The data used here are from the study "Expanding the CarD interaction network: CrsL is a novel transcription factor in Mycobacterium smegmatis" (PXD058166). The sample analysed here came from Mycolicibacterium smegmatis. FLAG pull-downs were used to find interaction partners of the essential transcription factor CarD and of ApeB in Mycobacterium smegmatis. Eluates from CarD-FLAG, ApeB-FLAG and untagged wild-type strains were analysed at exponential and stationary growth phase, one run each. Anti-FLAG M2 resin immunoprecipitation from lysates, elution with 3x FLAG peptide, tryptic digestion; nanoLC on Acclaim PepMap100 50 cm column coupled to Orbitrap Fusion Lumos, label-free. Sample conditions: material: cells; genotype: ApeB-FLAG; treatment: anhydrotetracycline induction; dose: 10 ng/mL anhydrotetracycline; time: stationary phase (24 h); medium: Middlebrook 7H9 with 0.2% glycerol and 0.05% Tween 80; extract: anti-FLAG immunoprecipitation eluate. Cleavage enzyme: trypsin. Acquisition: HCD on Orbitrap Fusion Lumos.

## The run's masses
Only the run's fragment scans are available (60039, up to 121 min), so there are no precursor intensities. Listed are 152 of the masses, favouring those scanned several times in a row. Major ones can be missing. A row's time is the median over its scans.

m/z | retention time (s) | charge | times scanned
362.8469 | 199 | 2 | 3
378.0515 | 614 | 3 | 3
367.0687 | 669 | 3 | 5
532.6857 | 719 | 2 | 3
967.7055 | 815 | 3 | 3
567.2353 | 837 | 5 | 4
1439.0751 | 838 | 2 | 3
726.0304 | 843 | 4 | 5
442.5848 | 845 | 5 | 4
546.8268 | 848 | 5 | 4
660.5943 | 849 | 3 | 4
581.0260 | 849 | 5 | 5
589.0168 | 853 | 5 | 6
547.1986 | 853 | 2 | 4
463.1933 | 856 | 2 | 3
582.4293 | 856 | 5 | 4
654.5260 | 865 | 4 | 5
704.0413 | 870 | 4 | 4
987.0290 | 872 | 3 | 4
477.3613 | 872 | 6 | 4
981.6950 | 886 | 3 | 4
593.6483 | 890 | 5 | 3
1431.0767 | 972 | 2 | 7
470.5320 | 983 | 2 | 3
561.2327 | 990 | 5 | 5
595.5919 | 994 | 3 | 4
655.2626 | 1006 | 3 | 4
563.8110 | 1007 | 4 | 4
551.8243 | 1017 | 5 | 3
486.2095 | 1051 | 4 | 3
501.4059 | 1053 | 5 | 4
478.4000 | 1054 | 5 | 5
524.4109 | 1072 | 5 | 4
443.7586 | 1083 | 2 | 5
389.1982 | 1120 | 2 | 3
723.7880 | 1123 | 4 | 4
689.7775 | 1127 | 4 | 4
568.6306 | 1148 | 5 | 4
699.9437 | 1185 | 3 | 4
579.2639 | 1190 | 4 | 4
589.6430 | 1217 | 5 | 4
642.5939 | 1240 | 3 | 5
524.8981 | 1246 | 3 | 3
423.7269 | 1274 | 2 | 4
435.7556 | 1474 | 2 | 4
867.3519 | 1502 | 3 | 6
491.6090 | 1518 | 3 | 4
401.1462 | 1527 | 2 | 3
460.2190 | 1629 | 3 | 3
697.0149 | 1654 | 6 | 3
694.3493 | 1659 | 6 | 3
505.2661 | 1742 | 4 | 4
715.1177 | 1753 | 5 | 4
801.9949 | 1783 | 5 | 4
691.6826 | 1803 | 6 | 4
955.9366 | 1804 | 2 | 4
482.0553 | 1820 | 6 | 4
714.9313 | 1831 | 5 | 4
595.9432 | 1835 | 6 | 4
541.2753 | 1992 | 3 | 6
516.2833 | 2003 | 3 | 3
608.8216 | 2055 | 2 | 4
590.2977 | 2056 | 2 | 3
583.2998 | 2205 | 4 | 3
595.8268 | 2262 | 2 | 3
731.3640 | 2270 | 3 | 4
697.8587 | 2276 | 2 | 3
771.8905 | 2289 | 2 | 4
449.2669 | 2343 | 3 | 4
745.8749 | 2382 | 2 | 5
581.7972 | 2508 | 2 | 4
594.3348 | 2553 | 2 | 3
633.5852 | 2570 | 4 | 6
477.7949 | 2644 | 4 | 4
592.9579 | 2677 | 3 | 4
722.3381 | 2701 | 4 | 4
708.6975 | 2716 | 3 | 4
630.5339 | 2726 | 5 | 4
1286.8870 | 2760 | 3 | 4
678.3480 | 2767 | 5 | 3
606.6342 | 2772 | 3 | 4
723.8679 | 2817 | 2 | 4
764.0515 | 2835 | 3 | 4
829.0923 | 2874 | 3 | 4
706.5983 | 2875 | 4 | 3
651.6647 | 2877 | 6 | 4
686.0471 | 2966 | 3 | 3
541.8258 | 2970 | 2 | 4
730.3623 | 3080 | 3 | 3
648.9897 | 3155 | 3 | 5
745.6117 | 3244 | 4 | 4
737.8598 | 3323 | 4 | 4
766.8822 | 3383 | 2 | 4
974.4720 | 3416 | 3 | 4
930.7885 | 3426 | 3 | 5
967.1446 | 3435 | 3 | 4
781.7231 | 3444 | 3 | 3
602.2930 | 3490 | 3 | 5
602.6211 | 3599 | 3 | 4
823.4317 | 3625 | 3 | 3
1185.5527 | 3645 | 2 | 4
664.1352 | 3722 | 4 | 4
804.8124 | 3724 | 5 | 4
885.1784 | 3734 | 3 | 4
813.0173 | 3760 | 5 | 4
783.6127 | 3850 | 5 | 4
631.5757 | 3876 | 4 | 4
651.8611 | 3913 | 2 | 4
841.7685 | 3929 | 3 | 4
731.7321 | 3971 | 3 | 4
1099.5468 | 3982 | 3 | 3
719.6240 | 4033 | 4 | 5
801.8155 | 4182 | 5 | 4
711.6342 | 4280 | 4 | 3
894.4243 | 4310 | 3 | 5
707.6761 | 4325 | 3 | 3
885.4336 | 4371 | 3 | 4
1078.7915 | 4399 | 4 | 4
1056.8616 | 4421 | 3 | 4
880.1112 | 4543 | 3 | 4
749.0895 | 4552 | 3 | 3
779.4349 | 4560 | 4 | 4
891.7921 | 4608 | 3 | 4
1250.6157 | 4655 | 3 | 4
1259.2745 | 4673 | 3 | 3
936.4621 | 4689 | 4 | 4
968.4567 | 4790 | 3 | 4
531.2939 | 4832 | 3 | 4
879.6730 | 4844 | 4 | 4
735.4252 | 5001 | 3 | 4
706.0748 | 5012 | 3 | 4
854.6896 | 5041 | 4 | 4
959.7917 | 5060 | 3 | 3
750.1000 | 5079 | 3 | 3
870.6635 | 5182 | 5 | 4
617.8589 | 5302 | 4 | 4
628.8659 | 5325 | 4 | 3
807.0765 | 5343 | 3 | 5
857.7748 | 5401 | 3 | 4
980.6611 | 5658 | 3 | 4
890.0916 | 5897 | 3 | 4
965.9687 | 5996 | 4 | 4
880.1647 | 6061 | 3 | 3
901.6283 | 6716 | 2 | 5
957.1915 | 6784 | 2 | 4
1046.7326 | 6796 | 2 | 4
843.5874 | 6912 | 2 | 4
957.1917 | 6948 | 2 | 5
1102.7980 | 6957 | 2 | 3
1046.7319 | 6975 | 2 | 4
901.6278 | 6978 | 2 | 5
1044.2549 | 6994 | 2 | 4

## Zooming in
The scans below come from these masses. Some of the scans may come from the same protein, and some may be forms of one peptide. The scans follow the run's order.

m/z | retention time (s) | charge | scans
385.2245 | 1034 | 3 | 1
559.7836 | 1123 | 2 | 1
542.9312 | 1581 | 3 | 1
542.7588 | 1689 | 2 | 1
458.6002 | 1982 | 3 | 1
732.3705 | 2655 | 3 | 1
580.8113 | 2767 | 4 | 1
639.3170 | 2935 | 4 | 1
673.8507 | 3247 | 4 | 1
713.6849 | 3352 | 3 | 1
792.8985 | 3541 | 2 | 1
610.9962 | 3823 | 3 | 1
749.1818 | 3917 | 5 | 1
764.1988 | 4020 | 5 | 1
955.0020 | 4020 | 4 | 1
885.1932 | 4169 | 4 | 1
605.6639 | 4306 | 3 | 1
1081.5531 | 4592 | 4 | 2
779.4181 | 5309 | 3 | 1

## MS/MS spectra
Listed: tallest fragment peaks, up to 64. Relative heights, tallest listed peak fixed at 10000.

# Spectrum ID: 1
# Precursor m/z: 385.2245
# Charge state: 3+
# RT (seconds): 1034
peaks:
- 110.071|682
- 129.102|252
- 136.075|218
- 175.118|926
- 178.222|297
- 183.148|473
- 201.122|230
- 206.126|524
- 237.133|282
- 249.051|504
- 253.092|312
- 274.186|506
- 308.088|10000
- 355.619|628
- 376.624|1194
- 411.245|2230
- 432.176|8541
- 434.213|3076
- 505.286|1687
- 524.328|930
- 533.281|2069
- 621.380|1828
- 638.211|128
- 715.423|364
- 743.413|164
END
Suggested sequence: RYNVPIHVR (99%)
Ions assigned:
  175.118 y1
  274.186 y2
  411.245 y3
  206.126 y3(2+)
  524.328 y4
  621.380 y5
  434.213 b3
  533.281 b4
  743.413 b6
  505.286 a4
  715.423 a6
  110.071 imm. H
  136.075 imm. Y

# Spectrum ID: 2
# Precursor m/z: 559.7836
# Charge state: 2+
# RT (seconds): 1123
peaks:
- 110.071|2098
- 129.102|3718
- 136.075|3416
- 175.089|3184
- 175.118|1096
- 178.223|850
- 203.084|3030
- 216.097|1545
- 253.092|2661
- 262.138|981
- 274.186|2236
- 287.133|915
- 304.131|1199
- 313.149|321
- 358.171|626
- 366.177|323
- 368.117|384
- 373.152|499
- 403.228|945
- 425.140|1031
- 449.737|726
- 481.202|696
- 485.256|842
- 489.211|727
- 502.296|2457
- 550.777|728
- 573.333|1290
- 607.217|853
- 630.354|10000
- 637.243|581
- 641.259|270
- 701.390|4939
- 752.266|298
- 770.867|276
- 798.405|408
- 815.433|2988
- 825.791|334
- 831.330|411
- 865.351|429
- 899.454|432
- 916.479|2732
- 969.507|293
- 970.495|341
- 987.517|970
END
Suggested sequence: MATNAGAVEVR (99%)
Ions assigned:
  175.118 y1
  274.186 y2
  403.228 y3
  502.296 y4
  573.333 y5
  630.354 y6
  701.390 y7
  815.433 y8
  916.479 y9
  987.517 y10
  203.084 b2
  304.131 b3
  489.211 b5
  798.405 y8-NH3
  899.454 y9-NH3
  449.737 y9-H2O(2+)
  969.507 y10-H2O
  970.495 y10-NH3
  485.256 y10-H2O(2+)
  175.089 a2
  550.777 precursor-H2O(2+)
  216.097 int. TN
  287.133 int. ATN
  358.171 int. ATNA

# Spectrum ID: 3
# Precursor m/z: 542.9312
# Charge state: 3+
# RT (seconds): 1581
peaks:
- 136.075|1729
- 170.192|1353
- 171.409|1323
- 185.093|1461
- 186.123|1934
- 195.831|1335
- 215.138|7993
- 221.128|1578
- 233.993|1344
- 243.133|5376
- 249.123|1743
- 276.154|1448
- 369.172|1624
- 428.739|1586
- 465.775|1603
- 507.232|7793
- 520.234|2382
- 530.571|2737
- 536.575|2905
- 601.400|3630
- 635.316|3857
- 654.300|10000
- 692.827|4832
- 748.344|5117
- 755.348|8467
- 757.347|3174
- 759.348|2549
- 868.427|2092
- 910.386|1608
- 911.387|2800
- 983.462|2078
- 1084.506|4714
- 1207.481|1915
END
Suggested sequence: IEDGKTDITFTC(+57.02)AR (99%)
Ions assigned:
  507.232 y4
  654.300 y5
  755.348 y6
  868.427 y7
  983.462 y8
  1084.506 y9
  635.316 y11(2+)
  692.827 y12(2+)
  757.347 y13(2+)
  243.133 b2
  759.348 b7
  369.172 y6-H2O(2+)
  748.344 y13-H2O(2+)
  215.138 a2
  186.123 int. GK
  221.128 int. TF-CO
  249.123 int. TF

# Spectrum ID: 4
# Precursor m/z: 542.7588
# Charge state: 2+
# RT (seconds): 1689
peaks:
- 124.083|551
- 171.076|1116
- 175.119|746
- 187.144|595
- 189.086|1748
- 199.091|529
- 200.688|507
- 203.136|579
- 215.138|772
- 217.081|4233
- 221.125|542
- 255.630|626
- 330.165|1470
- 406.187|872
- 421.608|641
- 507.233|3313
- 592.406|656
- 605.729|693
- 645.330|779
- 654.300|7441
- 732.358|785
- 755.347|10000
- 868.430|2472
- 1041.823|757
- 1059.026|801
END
Against scan 3, this peptide measures about 542.27 Da lighter. The peaks in common include scan 3's y4, y5, y6 and y7. Shifted by that mass: that scan's b7 to 217.081 (b2 here).
Suggested sequence: TDITFTC(+57.02)AR (99%)
Ions assigned:
  175.119 y1
  406.187 y3
  507.233 y4
  654.300 y5
  755.347 y6
  868.430 y7
  217.081 b2
  330.165 b3
  189.086 a2
  187.144 int. IT-CO
  215.138 int. IT

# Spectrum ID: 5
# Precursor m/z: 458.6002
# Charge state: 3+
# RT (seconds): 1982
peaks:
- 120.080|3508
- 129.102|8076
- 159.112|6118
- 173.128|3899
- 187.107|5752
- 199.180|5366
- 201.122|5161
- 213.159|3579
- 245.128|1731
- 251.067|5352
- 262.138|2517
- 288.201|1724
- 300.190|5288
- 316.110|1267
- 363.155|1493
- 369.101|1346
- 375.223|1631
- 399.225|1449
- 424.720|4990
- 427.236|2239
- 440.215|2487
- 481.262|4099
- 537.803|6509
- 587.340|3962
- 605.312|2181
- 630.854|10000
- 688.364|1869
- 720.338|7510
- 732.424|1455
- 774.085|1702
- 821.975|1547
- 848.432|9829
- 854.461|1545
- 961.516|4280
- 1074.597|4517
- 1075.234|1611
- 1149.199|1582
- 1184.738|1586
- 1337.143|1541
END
Suggested sequence: ISVLIKDTELDK (99%)
Ions assigned:
  262.138 y2
  375.223 y3
  605.312 y5
  720.338 y6
  848.432 y7
  424.720 y7(2+)
  961.516 y8
  481.262 y8(2+)
  1074.597 y9
  537.803 y9(2+)
  587.340 y10(2+)
  630.854 y11(2+)
  201.122 b2
  300.190 b3
  129.102 y1-H2O
  173.128 a2
  159.112 int. SV-CO
  187.107 int. SV
  213.159 int. VL

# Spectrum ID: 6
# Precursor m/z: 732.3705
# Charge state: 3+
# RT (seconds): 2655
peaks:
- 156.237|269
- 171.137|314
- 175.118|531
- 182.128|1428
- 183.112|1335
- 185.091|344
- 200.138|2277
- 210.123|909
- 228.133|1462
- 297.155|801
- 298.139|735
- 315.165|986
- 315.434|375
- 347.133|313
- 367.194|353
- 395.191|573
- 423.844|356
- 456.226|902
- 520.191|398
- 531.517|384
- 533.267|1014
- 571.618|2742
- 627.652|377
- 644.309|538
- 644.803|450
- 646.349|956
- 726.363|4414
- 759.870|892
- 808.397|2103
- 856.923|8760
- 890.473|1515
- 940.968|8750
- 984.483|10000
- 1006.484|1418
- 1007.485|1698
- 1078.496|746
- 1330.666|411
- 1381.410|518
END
Suggested sequence: QVSPAPPPREMDMLLTAGER (90%)
Ions assigned:
  175.118 y1
  533.267 y5
  646.349 y6
  890.473 y8
  759.870 y13(2+)
  808.397 y14(2+)
  856.923 y15(2+)
  940.968 y17(2+)
  984.483 y18(2+)
  228.133 b2
  315.165 b3
  210.123 b2-H2O
  297.155 b3-H2O
  298.139 b3-NH3
  395.191 b4-NH3
  644.309 b12-H2O(2+)
  644.803 b12-NH3(2+)
  200.138 a2
  726.363 precursor-H2O(3+)
  185.091 int. SP

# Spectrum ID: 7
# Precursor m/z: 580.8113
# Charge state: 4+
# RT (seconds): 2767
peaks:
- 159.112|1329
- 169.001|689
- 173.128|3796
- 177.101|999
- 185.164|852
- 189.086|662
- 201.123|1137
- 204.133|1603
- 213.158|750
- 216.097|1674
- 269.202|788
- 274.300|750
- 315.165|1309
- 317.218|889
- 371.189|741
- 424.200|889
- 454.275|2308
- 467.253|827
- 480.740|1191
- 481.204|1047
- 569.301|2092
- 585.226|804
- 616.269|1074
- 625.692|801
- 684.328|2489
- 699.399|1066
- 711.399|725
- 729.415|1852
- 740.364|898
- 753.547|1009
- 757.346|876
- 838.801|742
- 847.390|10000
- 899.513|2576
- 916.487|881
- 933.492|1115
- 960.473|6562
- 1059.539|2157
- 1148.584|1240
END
Suggested sequence: LSALKSEIGFSQVLYDDHIGK (99%)
Ions assigned:
  204.133 y2
  317.218 y3
  159.112 y3(2+)
  454.275 y4
  569.301 y5
  684.328 y6
  847.390 y7
  424.200 y7(2+)
  960.473 y8
  480.740 y8(2+)
  1059.539 y9
  201.123 b2
  729.415 b7
  899.513 b9
  711.399 b7-H2O
  173.128 a2
  185.164 int. VL-CO
  213.158 int. VL
  216.097 int. SQ
  315.165 int. SQV
  481.204 int. DDHI

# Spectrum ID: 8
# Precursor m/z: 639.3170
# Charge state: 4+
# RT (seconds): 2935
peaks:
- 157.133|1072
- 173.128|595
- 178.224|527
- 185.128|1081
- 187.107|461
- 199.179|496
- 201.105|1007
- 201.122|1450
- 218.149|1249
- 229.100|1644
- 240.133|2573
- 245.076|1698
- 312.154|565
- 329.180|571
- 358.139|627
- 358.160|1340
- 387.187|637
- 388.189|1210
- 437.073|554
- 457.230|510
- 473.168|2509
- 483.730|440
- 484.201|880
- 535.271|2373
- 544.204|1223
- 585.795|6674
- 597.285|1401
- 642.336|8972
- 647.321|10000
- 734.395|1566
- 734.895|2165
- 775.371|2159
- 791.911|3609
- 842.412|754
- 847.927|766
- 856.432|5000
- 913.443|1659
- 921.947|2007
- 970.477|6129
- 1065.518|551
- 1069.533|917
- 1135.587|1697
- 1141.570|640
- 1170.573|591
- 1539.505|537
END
Suggested sequence: GSIEDIPMEDAILTGVAHDRSEAK (99%)
Ions assigned:
  218.149 y2
  842.412 y7
  913.443 y8
  457.230 y8(2+)
  1069.533 y10
  535.271 y10(2+)
  1170.573 y11
  585.795 y11(2+)
  642.336 y12(2+)
  734.395 y14(2+)
  791.911 y15(2+)
  856.432 y16(2+)
  921.947 y17(2+)
  970.477 y18(2+)
  647.321 y18(3+)
  387.187 b4
  201.122 y2-NH3
  329.180 y3-H2O
  240.133 b3-H2O
  484.201 b5-H2O
  597.285 b6-H2O
  157.133 int. AI-CO
  185.128 int. AI
  201.105 int. PM-CO
  229.100 int. PM
  245.076 int. ED
  358.139 int. PME
  358.160 int. IED
  473.168 int. PMED
  544.204 int. PMEDA
  734.895 y14(2+)+i

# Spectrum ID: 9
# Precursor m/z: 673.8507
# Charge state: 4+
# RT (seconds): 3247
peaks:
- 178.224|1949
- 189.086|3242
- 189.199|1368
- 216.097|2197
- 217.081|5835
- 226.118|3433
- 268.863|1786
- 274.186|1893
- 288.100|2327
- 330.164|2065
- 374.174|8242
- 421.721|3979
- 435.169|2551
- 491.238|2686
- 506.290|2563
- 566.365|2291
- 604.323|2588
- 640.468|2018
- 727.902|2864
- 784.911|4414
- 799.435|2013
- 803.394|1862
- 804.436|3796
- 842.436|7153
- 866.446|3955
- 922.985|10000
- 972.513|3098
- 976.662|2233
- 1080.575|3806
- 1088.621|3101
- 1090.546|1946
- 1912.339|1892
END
Suggested sequence: SEIGFSQVLYDDHIGKVSLIGAGMR (90%)
Ions assigned:
  491.238 y5
  604.323 y6
  804.436 y8
  1088.621 y11
  784.911 y15(2+)
  866.446 y16(2+)
  922.985 y17(2+)
  972.513 y18(2+)
  217.081 b2
  330.164 b3
  189.086 a2
  216.097 int. SQ

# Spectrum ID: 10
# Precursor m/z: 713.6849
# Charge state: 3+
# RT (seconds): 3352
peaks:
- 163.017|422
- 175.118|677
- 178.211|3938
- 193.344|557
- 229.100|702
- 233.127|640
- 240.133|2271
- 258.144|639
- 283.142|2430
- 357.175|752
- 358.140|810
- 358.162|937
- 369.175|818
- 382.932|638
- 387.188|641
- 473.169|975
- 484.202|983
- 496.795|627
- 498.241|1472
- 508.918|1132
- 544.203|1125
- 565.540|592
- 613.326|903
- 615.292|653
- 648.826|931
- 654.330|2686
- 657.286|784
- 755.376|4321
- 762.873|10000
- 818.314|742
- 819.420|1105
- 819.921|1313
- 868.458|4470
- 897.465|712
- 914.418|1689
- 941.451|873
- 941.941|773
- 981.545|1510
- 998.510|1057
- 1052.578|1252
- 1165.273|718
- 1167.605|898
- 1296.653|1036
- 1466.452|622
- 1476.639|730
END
Relative to scan 8, this peptide measures about 415.21 Da lighter. Recurring here: that scan's b4. Moved by the same mass, divided by the ion's charge: that scan's y8 to 498.241 (y4 here), y10 to 654.330 (y6 here), y11 to 755.376 (y7 here), y16(2+) to 648.826 (y12(2+) here), y18(2+) to 762.873 (y14(2+) here).
Suggested sequence: GSIEDIPMEDAILTGVAHDR (99%)
Ions assigned:
  175.118 y1
  498.241 y4
  654.330 y6
  755.376 y7
  868.458 y8
  981.545 y9
  1052.578 y10
  1167.605 y11
  1296.653 y12
  648.826 y12(2+)
  762.873 y14(2+)
  819.420 y15(2+)
  941.451 y17(2+)
  258.144 b3
  387.188 b4
  615.292 b6
  240.133 b3-H2O
  369.175 b4-H2O
  484.202 b5-H2O
  229.100 int. PM
  358.140 int. PME
  358.162 int. IED
  473.169 int. PMED
  544.203 int. PMEDA
  657.286 int. PMEDAI
  819.921 y15(2+)+i

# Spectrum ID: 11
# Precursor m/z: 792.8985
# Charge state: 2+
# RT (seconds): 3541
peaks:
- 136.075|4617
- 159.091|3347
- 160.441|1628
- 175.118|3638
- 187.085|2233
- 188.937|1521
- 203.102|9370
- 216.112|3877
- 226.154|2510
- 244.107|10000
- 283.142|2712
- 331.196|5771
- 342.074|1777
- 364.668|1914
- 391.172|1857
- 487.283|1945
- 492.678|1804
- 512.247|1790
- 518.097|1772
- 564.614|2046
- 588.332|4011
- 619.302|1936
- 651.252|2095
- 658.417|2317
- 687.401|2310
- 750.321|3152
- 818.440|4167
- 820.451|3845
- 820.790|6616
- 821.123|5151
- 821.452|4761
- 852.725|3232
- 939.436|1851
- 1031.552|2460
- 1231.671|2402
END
Suggested sequence: GWFYNVMVTGVKPS (99%)
Ions assigned:
  203.102 y2
  331.196 y3
  487.283 y5
  588.332 y6
  687.401 y7
  818.440 y8
  1031.552 y10
  244.107 b2
  391.172 b3
  651.252 b5-NH3
  750.321 b6-NH3
  216.112 a2
  226.154 int. KP
  136.075 imm. Y
  159.091 imm. W

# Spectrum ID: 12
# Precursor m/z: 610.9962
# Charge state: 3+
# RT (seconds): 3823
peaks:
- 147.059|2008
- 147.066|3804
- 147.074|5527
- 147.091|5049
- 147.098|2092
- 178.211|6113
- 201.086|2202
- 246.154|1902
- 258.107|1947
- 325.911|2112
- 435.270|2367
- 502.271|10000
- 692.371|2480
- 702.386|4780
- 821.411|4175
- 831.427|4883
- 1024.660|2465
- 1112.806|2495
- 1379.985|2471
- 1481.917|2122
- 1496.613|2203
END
Suggested sequence: ISNALVAM(+15.99)AIESLGAQAR (60%) / another sequence or form (40%)
Ions assigned:
  246.154 y2
  502.271 y5
  702.386 y7
  831.427 y8

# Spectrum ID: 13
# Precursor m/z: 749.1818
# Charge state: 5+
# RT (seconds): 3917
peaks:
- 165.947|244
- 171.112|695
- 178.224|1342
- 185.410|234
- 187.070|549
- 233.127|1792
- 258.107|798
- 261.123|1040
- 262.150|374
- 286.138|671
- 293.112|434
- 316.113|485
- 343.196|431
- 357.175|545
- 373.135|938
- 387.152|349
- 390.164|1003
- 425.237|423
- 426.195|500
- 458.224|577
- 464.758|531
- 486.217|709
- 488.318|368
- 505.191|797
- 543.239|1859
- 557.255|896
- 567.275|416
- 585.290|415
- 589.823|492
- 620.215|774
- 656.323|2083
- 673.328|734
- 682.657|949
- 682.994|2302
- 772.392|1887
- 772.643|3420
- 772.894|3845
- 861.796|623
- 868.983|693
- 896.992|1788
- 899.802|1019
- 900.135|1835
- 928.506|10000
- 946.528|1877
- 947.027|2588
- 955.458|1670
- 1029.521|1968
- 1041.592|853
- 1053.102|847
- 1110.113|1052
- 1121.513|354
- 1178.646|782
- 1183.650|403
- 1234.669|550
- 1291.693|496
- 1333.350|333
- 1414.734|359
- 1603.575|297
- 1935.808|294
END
Suggested sequence: VADAEGIPYEDDTFDLVVGHAVLHHIPDVELSLR (90%)
Ions assigned:
  488.318 y4
  928.506 y8
  464.758 y8(2+)
  1041.592 y9
  1178.646 y10
  589.823 y10(2+)
  896.992 y16(2+)
  946.528 y17(2+)
  1110.113 y20(2+)
  1183.650 y21(2+)
  1291.693 y23(2+)
  899.802 y24(3+)
  1029.521 y27(3+)
  171.112 b2
  286.138 b3
  357.175 b4
  486.217 b5
  543.239 b6
  656.323 b7
  458.224 a5
  187.070 int. AD
  233.127 int. PY-CO
  258.107 int. ADA
  261.123 int. PY
  293.112 int. YE
  316.113 int. DAE
  373.135 int. DAEG
  387.152 int. ADAE
  390.164 int. PYE
  425.237 int. IPDV
  505.191 int. PYED
  620.215 int. PYEDD
  900.135 y24(3+)+i
  947.027 y17(2+)+i

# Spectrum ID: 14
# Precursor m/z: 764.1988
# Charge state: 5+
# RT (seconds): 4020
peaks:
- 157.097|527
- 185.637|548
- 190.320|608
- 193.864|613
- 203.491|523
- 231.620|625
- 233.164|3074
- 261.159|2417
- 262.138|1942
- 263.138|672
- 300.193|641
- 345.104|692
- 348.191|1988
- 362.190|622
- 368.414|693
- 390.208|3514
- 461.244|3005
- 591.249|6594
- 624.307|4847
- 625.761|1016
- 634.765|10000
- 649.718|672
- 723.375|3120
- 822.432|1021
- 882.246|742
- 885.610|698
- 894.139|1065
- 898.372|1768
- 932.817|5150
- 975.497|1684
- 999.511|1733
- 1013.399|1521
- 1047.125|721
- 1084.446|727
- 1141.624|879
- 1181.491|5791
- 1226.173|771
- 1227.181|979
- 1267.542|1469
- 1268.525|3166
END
Suggested sequence: ISVLIKDTELDKAVSALHEAFGLGGDDEAVVYAGTGR (90%)
Ions assigned:
  390.208 y4
  461.244 y5
  624.307 y6
  723.375 y7
  362.190 y7(2+)
  300.193 b3
  1226.173 b23(2+)
  894.139 b26(3+)
  975.497 b28(3+)
  345.104 int. GGDD

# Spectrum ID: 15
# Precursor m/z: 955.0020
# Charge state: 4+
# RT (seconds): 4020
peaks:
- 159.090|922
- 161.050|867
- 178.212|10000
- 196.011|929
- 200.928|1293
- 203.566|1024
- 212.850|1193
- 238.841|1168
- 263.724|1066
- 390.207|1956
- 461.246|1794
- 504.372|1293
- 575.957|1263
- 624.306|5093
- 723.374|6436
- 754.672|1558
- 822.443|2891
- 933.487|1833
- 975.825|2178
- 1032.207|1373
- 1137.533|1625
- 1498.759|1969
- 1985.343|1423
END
Same neutral mass as scan 14, in a different charge state and at about the same time. The peaks in common include scan 14's y4, y5, y6 and y7.
Suggested sequence: ISVLIKDTELDKAVSALHEAFGLGGDDEAVVYAGTGR (60%) / another sequence or form (40%)
Ions assigned:
  390.207 y4
  461.246 y5
  624.306 y6
  723.374 y7
  822.443 y8

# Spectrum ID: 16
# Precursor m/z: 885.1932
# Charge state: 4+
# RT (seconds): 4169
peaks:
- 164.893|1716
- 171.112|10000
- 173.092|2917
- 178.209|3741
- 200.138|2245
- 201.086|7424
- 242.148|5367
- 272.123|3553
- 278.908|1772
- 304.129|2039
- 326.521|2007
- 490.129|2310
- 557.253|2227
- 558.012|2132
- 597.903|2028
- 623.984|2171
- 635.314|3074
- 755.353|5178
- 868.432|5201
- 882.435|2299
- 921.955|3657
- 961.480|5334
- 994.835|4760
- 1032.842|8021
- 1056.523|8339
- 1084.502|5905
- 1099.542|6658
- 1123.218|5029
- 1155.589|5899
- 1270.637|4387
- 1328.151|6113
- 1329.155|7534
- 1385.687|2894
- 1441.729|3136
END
Compared with scan 3, the neutral mass is about 1910.97 Da heavier. The peaks in common include that scan's y6, y7, y9 and y11(2+).
Suggested sequence: AVAEADVNIDMVLQNISKIEDGKTDITFTC(+57.02)AR (90%)
Ions assigned:
  755.353 y6
  868.432 y7
  1084.502 y9
  635.314 y11(2+)
  1155.589 y20(2+)
  1270.637 y22(2+)
  1328.151 y23(2+)
  1441.729 y25(2+)
  961.480 y25(3+)
  1032.842 y27(3+)
  1056.523 y28(3+)
  1099.542 y29(3+)
  1123.218 y30(3+)
  171.112 b2
  242.148 b3
  557.253 b6
  173.092 int. AE-CO
  201.086 int. AE
  272.123 int. AEA

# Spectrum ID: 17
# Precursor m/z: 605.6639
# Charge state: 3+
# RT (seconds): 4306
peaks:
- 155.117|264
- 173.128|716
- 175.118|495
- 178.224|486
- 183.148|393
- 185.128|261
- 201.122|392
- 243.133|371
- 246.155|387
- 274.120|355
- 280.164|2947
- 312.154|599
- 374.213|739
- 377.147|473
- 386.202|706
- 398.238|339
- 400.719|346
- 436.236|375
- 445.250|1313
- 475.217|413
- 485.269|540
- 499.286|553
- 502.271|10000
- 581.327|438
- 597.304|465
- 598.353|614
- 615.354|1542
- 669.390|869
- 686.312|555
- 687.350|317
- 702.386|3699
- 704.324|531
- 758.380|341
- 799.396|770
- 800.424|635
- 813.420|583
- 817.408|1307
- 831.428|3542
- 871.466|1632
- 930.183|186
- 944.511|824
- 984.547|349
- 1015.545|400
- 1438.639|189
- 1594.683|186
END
Suggested sequence: ISNALVAMAIESLGAQAR (99%)
Ions assigned:
  175.118 y1
  246.155 y2
  374.213 y3
  445.250 y4
  502.271 y5
  615.354 y6
  702.386 y7
  831.428 y8
  944.511 y9
  1015.545 y10
  201.122 b2
  386.202 b4
  499.286 b5
  598.353 b6
  669.390 b7
  800.424 b8
  871.466 b9
  984.547 b10
  813.420 y8-H2O
  581.327 b6-NH3
  173.128 a2
  185.128 int. AL
  243.133 int. IE
  274.120 int. AMA
  398.238 int. NALV

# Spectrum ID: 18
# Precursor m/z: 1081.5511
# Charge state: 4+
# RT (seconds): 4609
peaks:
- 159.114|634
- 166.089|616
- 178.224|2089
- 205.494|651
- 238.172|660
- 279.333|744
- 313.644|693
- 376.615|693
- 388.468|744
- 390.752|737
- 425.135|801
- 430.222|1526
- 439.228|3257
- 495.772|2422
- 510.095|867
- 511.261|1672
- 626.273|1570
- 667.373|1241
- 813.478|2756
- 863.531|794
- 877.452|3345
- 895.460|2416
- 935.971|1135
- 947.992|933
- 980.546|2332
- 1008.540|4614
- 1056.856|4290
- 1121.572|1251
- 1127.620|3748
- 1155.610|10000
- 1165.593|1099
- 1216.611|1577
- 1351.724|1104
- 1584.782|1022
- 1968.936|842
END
Suggested sequence: unknown

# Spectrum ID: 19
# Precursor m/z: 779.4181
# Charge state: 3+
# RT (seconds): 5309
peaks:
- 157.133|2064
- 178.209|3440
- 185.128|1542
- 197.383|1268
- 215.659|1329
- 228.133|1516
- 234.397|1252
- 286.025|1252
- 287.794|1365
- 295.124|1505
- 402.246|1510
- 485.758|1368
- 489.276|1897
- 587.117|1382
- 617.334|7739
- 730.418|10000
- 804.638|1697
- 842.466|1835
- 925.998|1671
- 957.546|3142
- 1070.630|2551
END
Suggested sequence: ALELGC(+57.02)GTGFFLLNLIQSGVAR (90%)
Ions assigned:
  402.246 y4
  489.276 y5
  617.334 y6
  730.418 y7
  957.546 y9
  1070.630 y10
  185.128 b2
  157.133 a2
  228.133 int. LN

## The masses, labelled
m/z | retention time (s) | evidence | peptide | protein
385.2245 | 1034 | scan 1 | RYNVPIHVR | ask
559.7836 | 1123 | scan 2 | MATNAGAVEVR | Methyltransferase, UbiE/COQ5 family protein (A0QRA8)
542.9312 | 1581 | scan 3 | IEDGKTDITFTC(+57.02)AR | ask
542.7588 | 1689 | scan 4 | TDITFTC(+57.02)AR | ask
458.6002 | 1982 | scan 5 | ISVLIKDTELDK | ask
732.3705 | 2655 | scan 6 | QVSPAPPPREMDMLLTAGER | ask
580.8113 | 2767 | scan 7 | LSALKSEIGFSQVLYDDHIGK | ask
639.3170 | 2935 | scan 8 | GSIEDIPMEDAILTGVAHDRSEAK | ask
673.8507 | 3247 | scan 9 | SEIGFSQVLYDDHIGKVSLIGAGMR | ask
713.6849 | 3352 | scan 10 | GSIEDIPMEDAILTGVAHDR | ask
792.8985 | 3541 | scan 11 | GWFYNVMVTGVKPS | Methyltransferase, UbiE/COQ5 family protein (A0QRA8)
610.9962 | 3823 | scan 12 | ISNALVAM(+15.99)AIESLGAQAR (uncertain) | ask, if the peptide is right
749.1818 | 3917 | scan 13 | VADAEGIPYEDDTFDLVVGHAVLHHIPDVELSLR | Methyltransferase, UbiE/COQ5 family protein (A0QRA8)
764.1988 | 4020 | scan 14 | ISVLIKDTELDKAVSALHEAFGLGGDDEAVVYAGTGR | ask
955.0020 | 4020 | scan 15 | ISVLIKDTELDKAVSALHEAFGLGGDDEAVVYAGTGR (uncertain) | ask, if the peptide is right
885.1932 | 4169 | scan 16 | AVAEADVNIDMVLQNISKIEDGKTDITFTC(+57.02)AR | ask
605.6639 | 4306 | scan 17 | ISNALVAMAIESLGAQAR | ask
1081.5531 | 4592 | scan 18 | unassigned | -
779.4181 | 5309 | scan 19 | ALELGC(+57.02)GTGFFLLNLIQSGVAR | Methyltransferase, UbiE/COQ5 family protein (A0QRA8)

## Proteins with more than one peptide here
- Scans 1, 3, 4, 5, 6, 7, 8, 9, 10, 14, 16 and 17: 12 peptides of Aspartokinase (ask, I7GFK4). These scans cover residues 56-93, 222-230, 243-266, 285-316, 326-355 and 385-421 of its 421 residues. Scans 12 and 15 may belong here too.
- Scans 2, 11, 13 and 19: 4 peptides of Methyltransferase, UbiE/COQ5 family protein (MSMEG_1049, A0QRA8). These scans cover residues 80-101, 131-164, 246-256 and 313-326 of its 326 residues.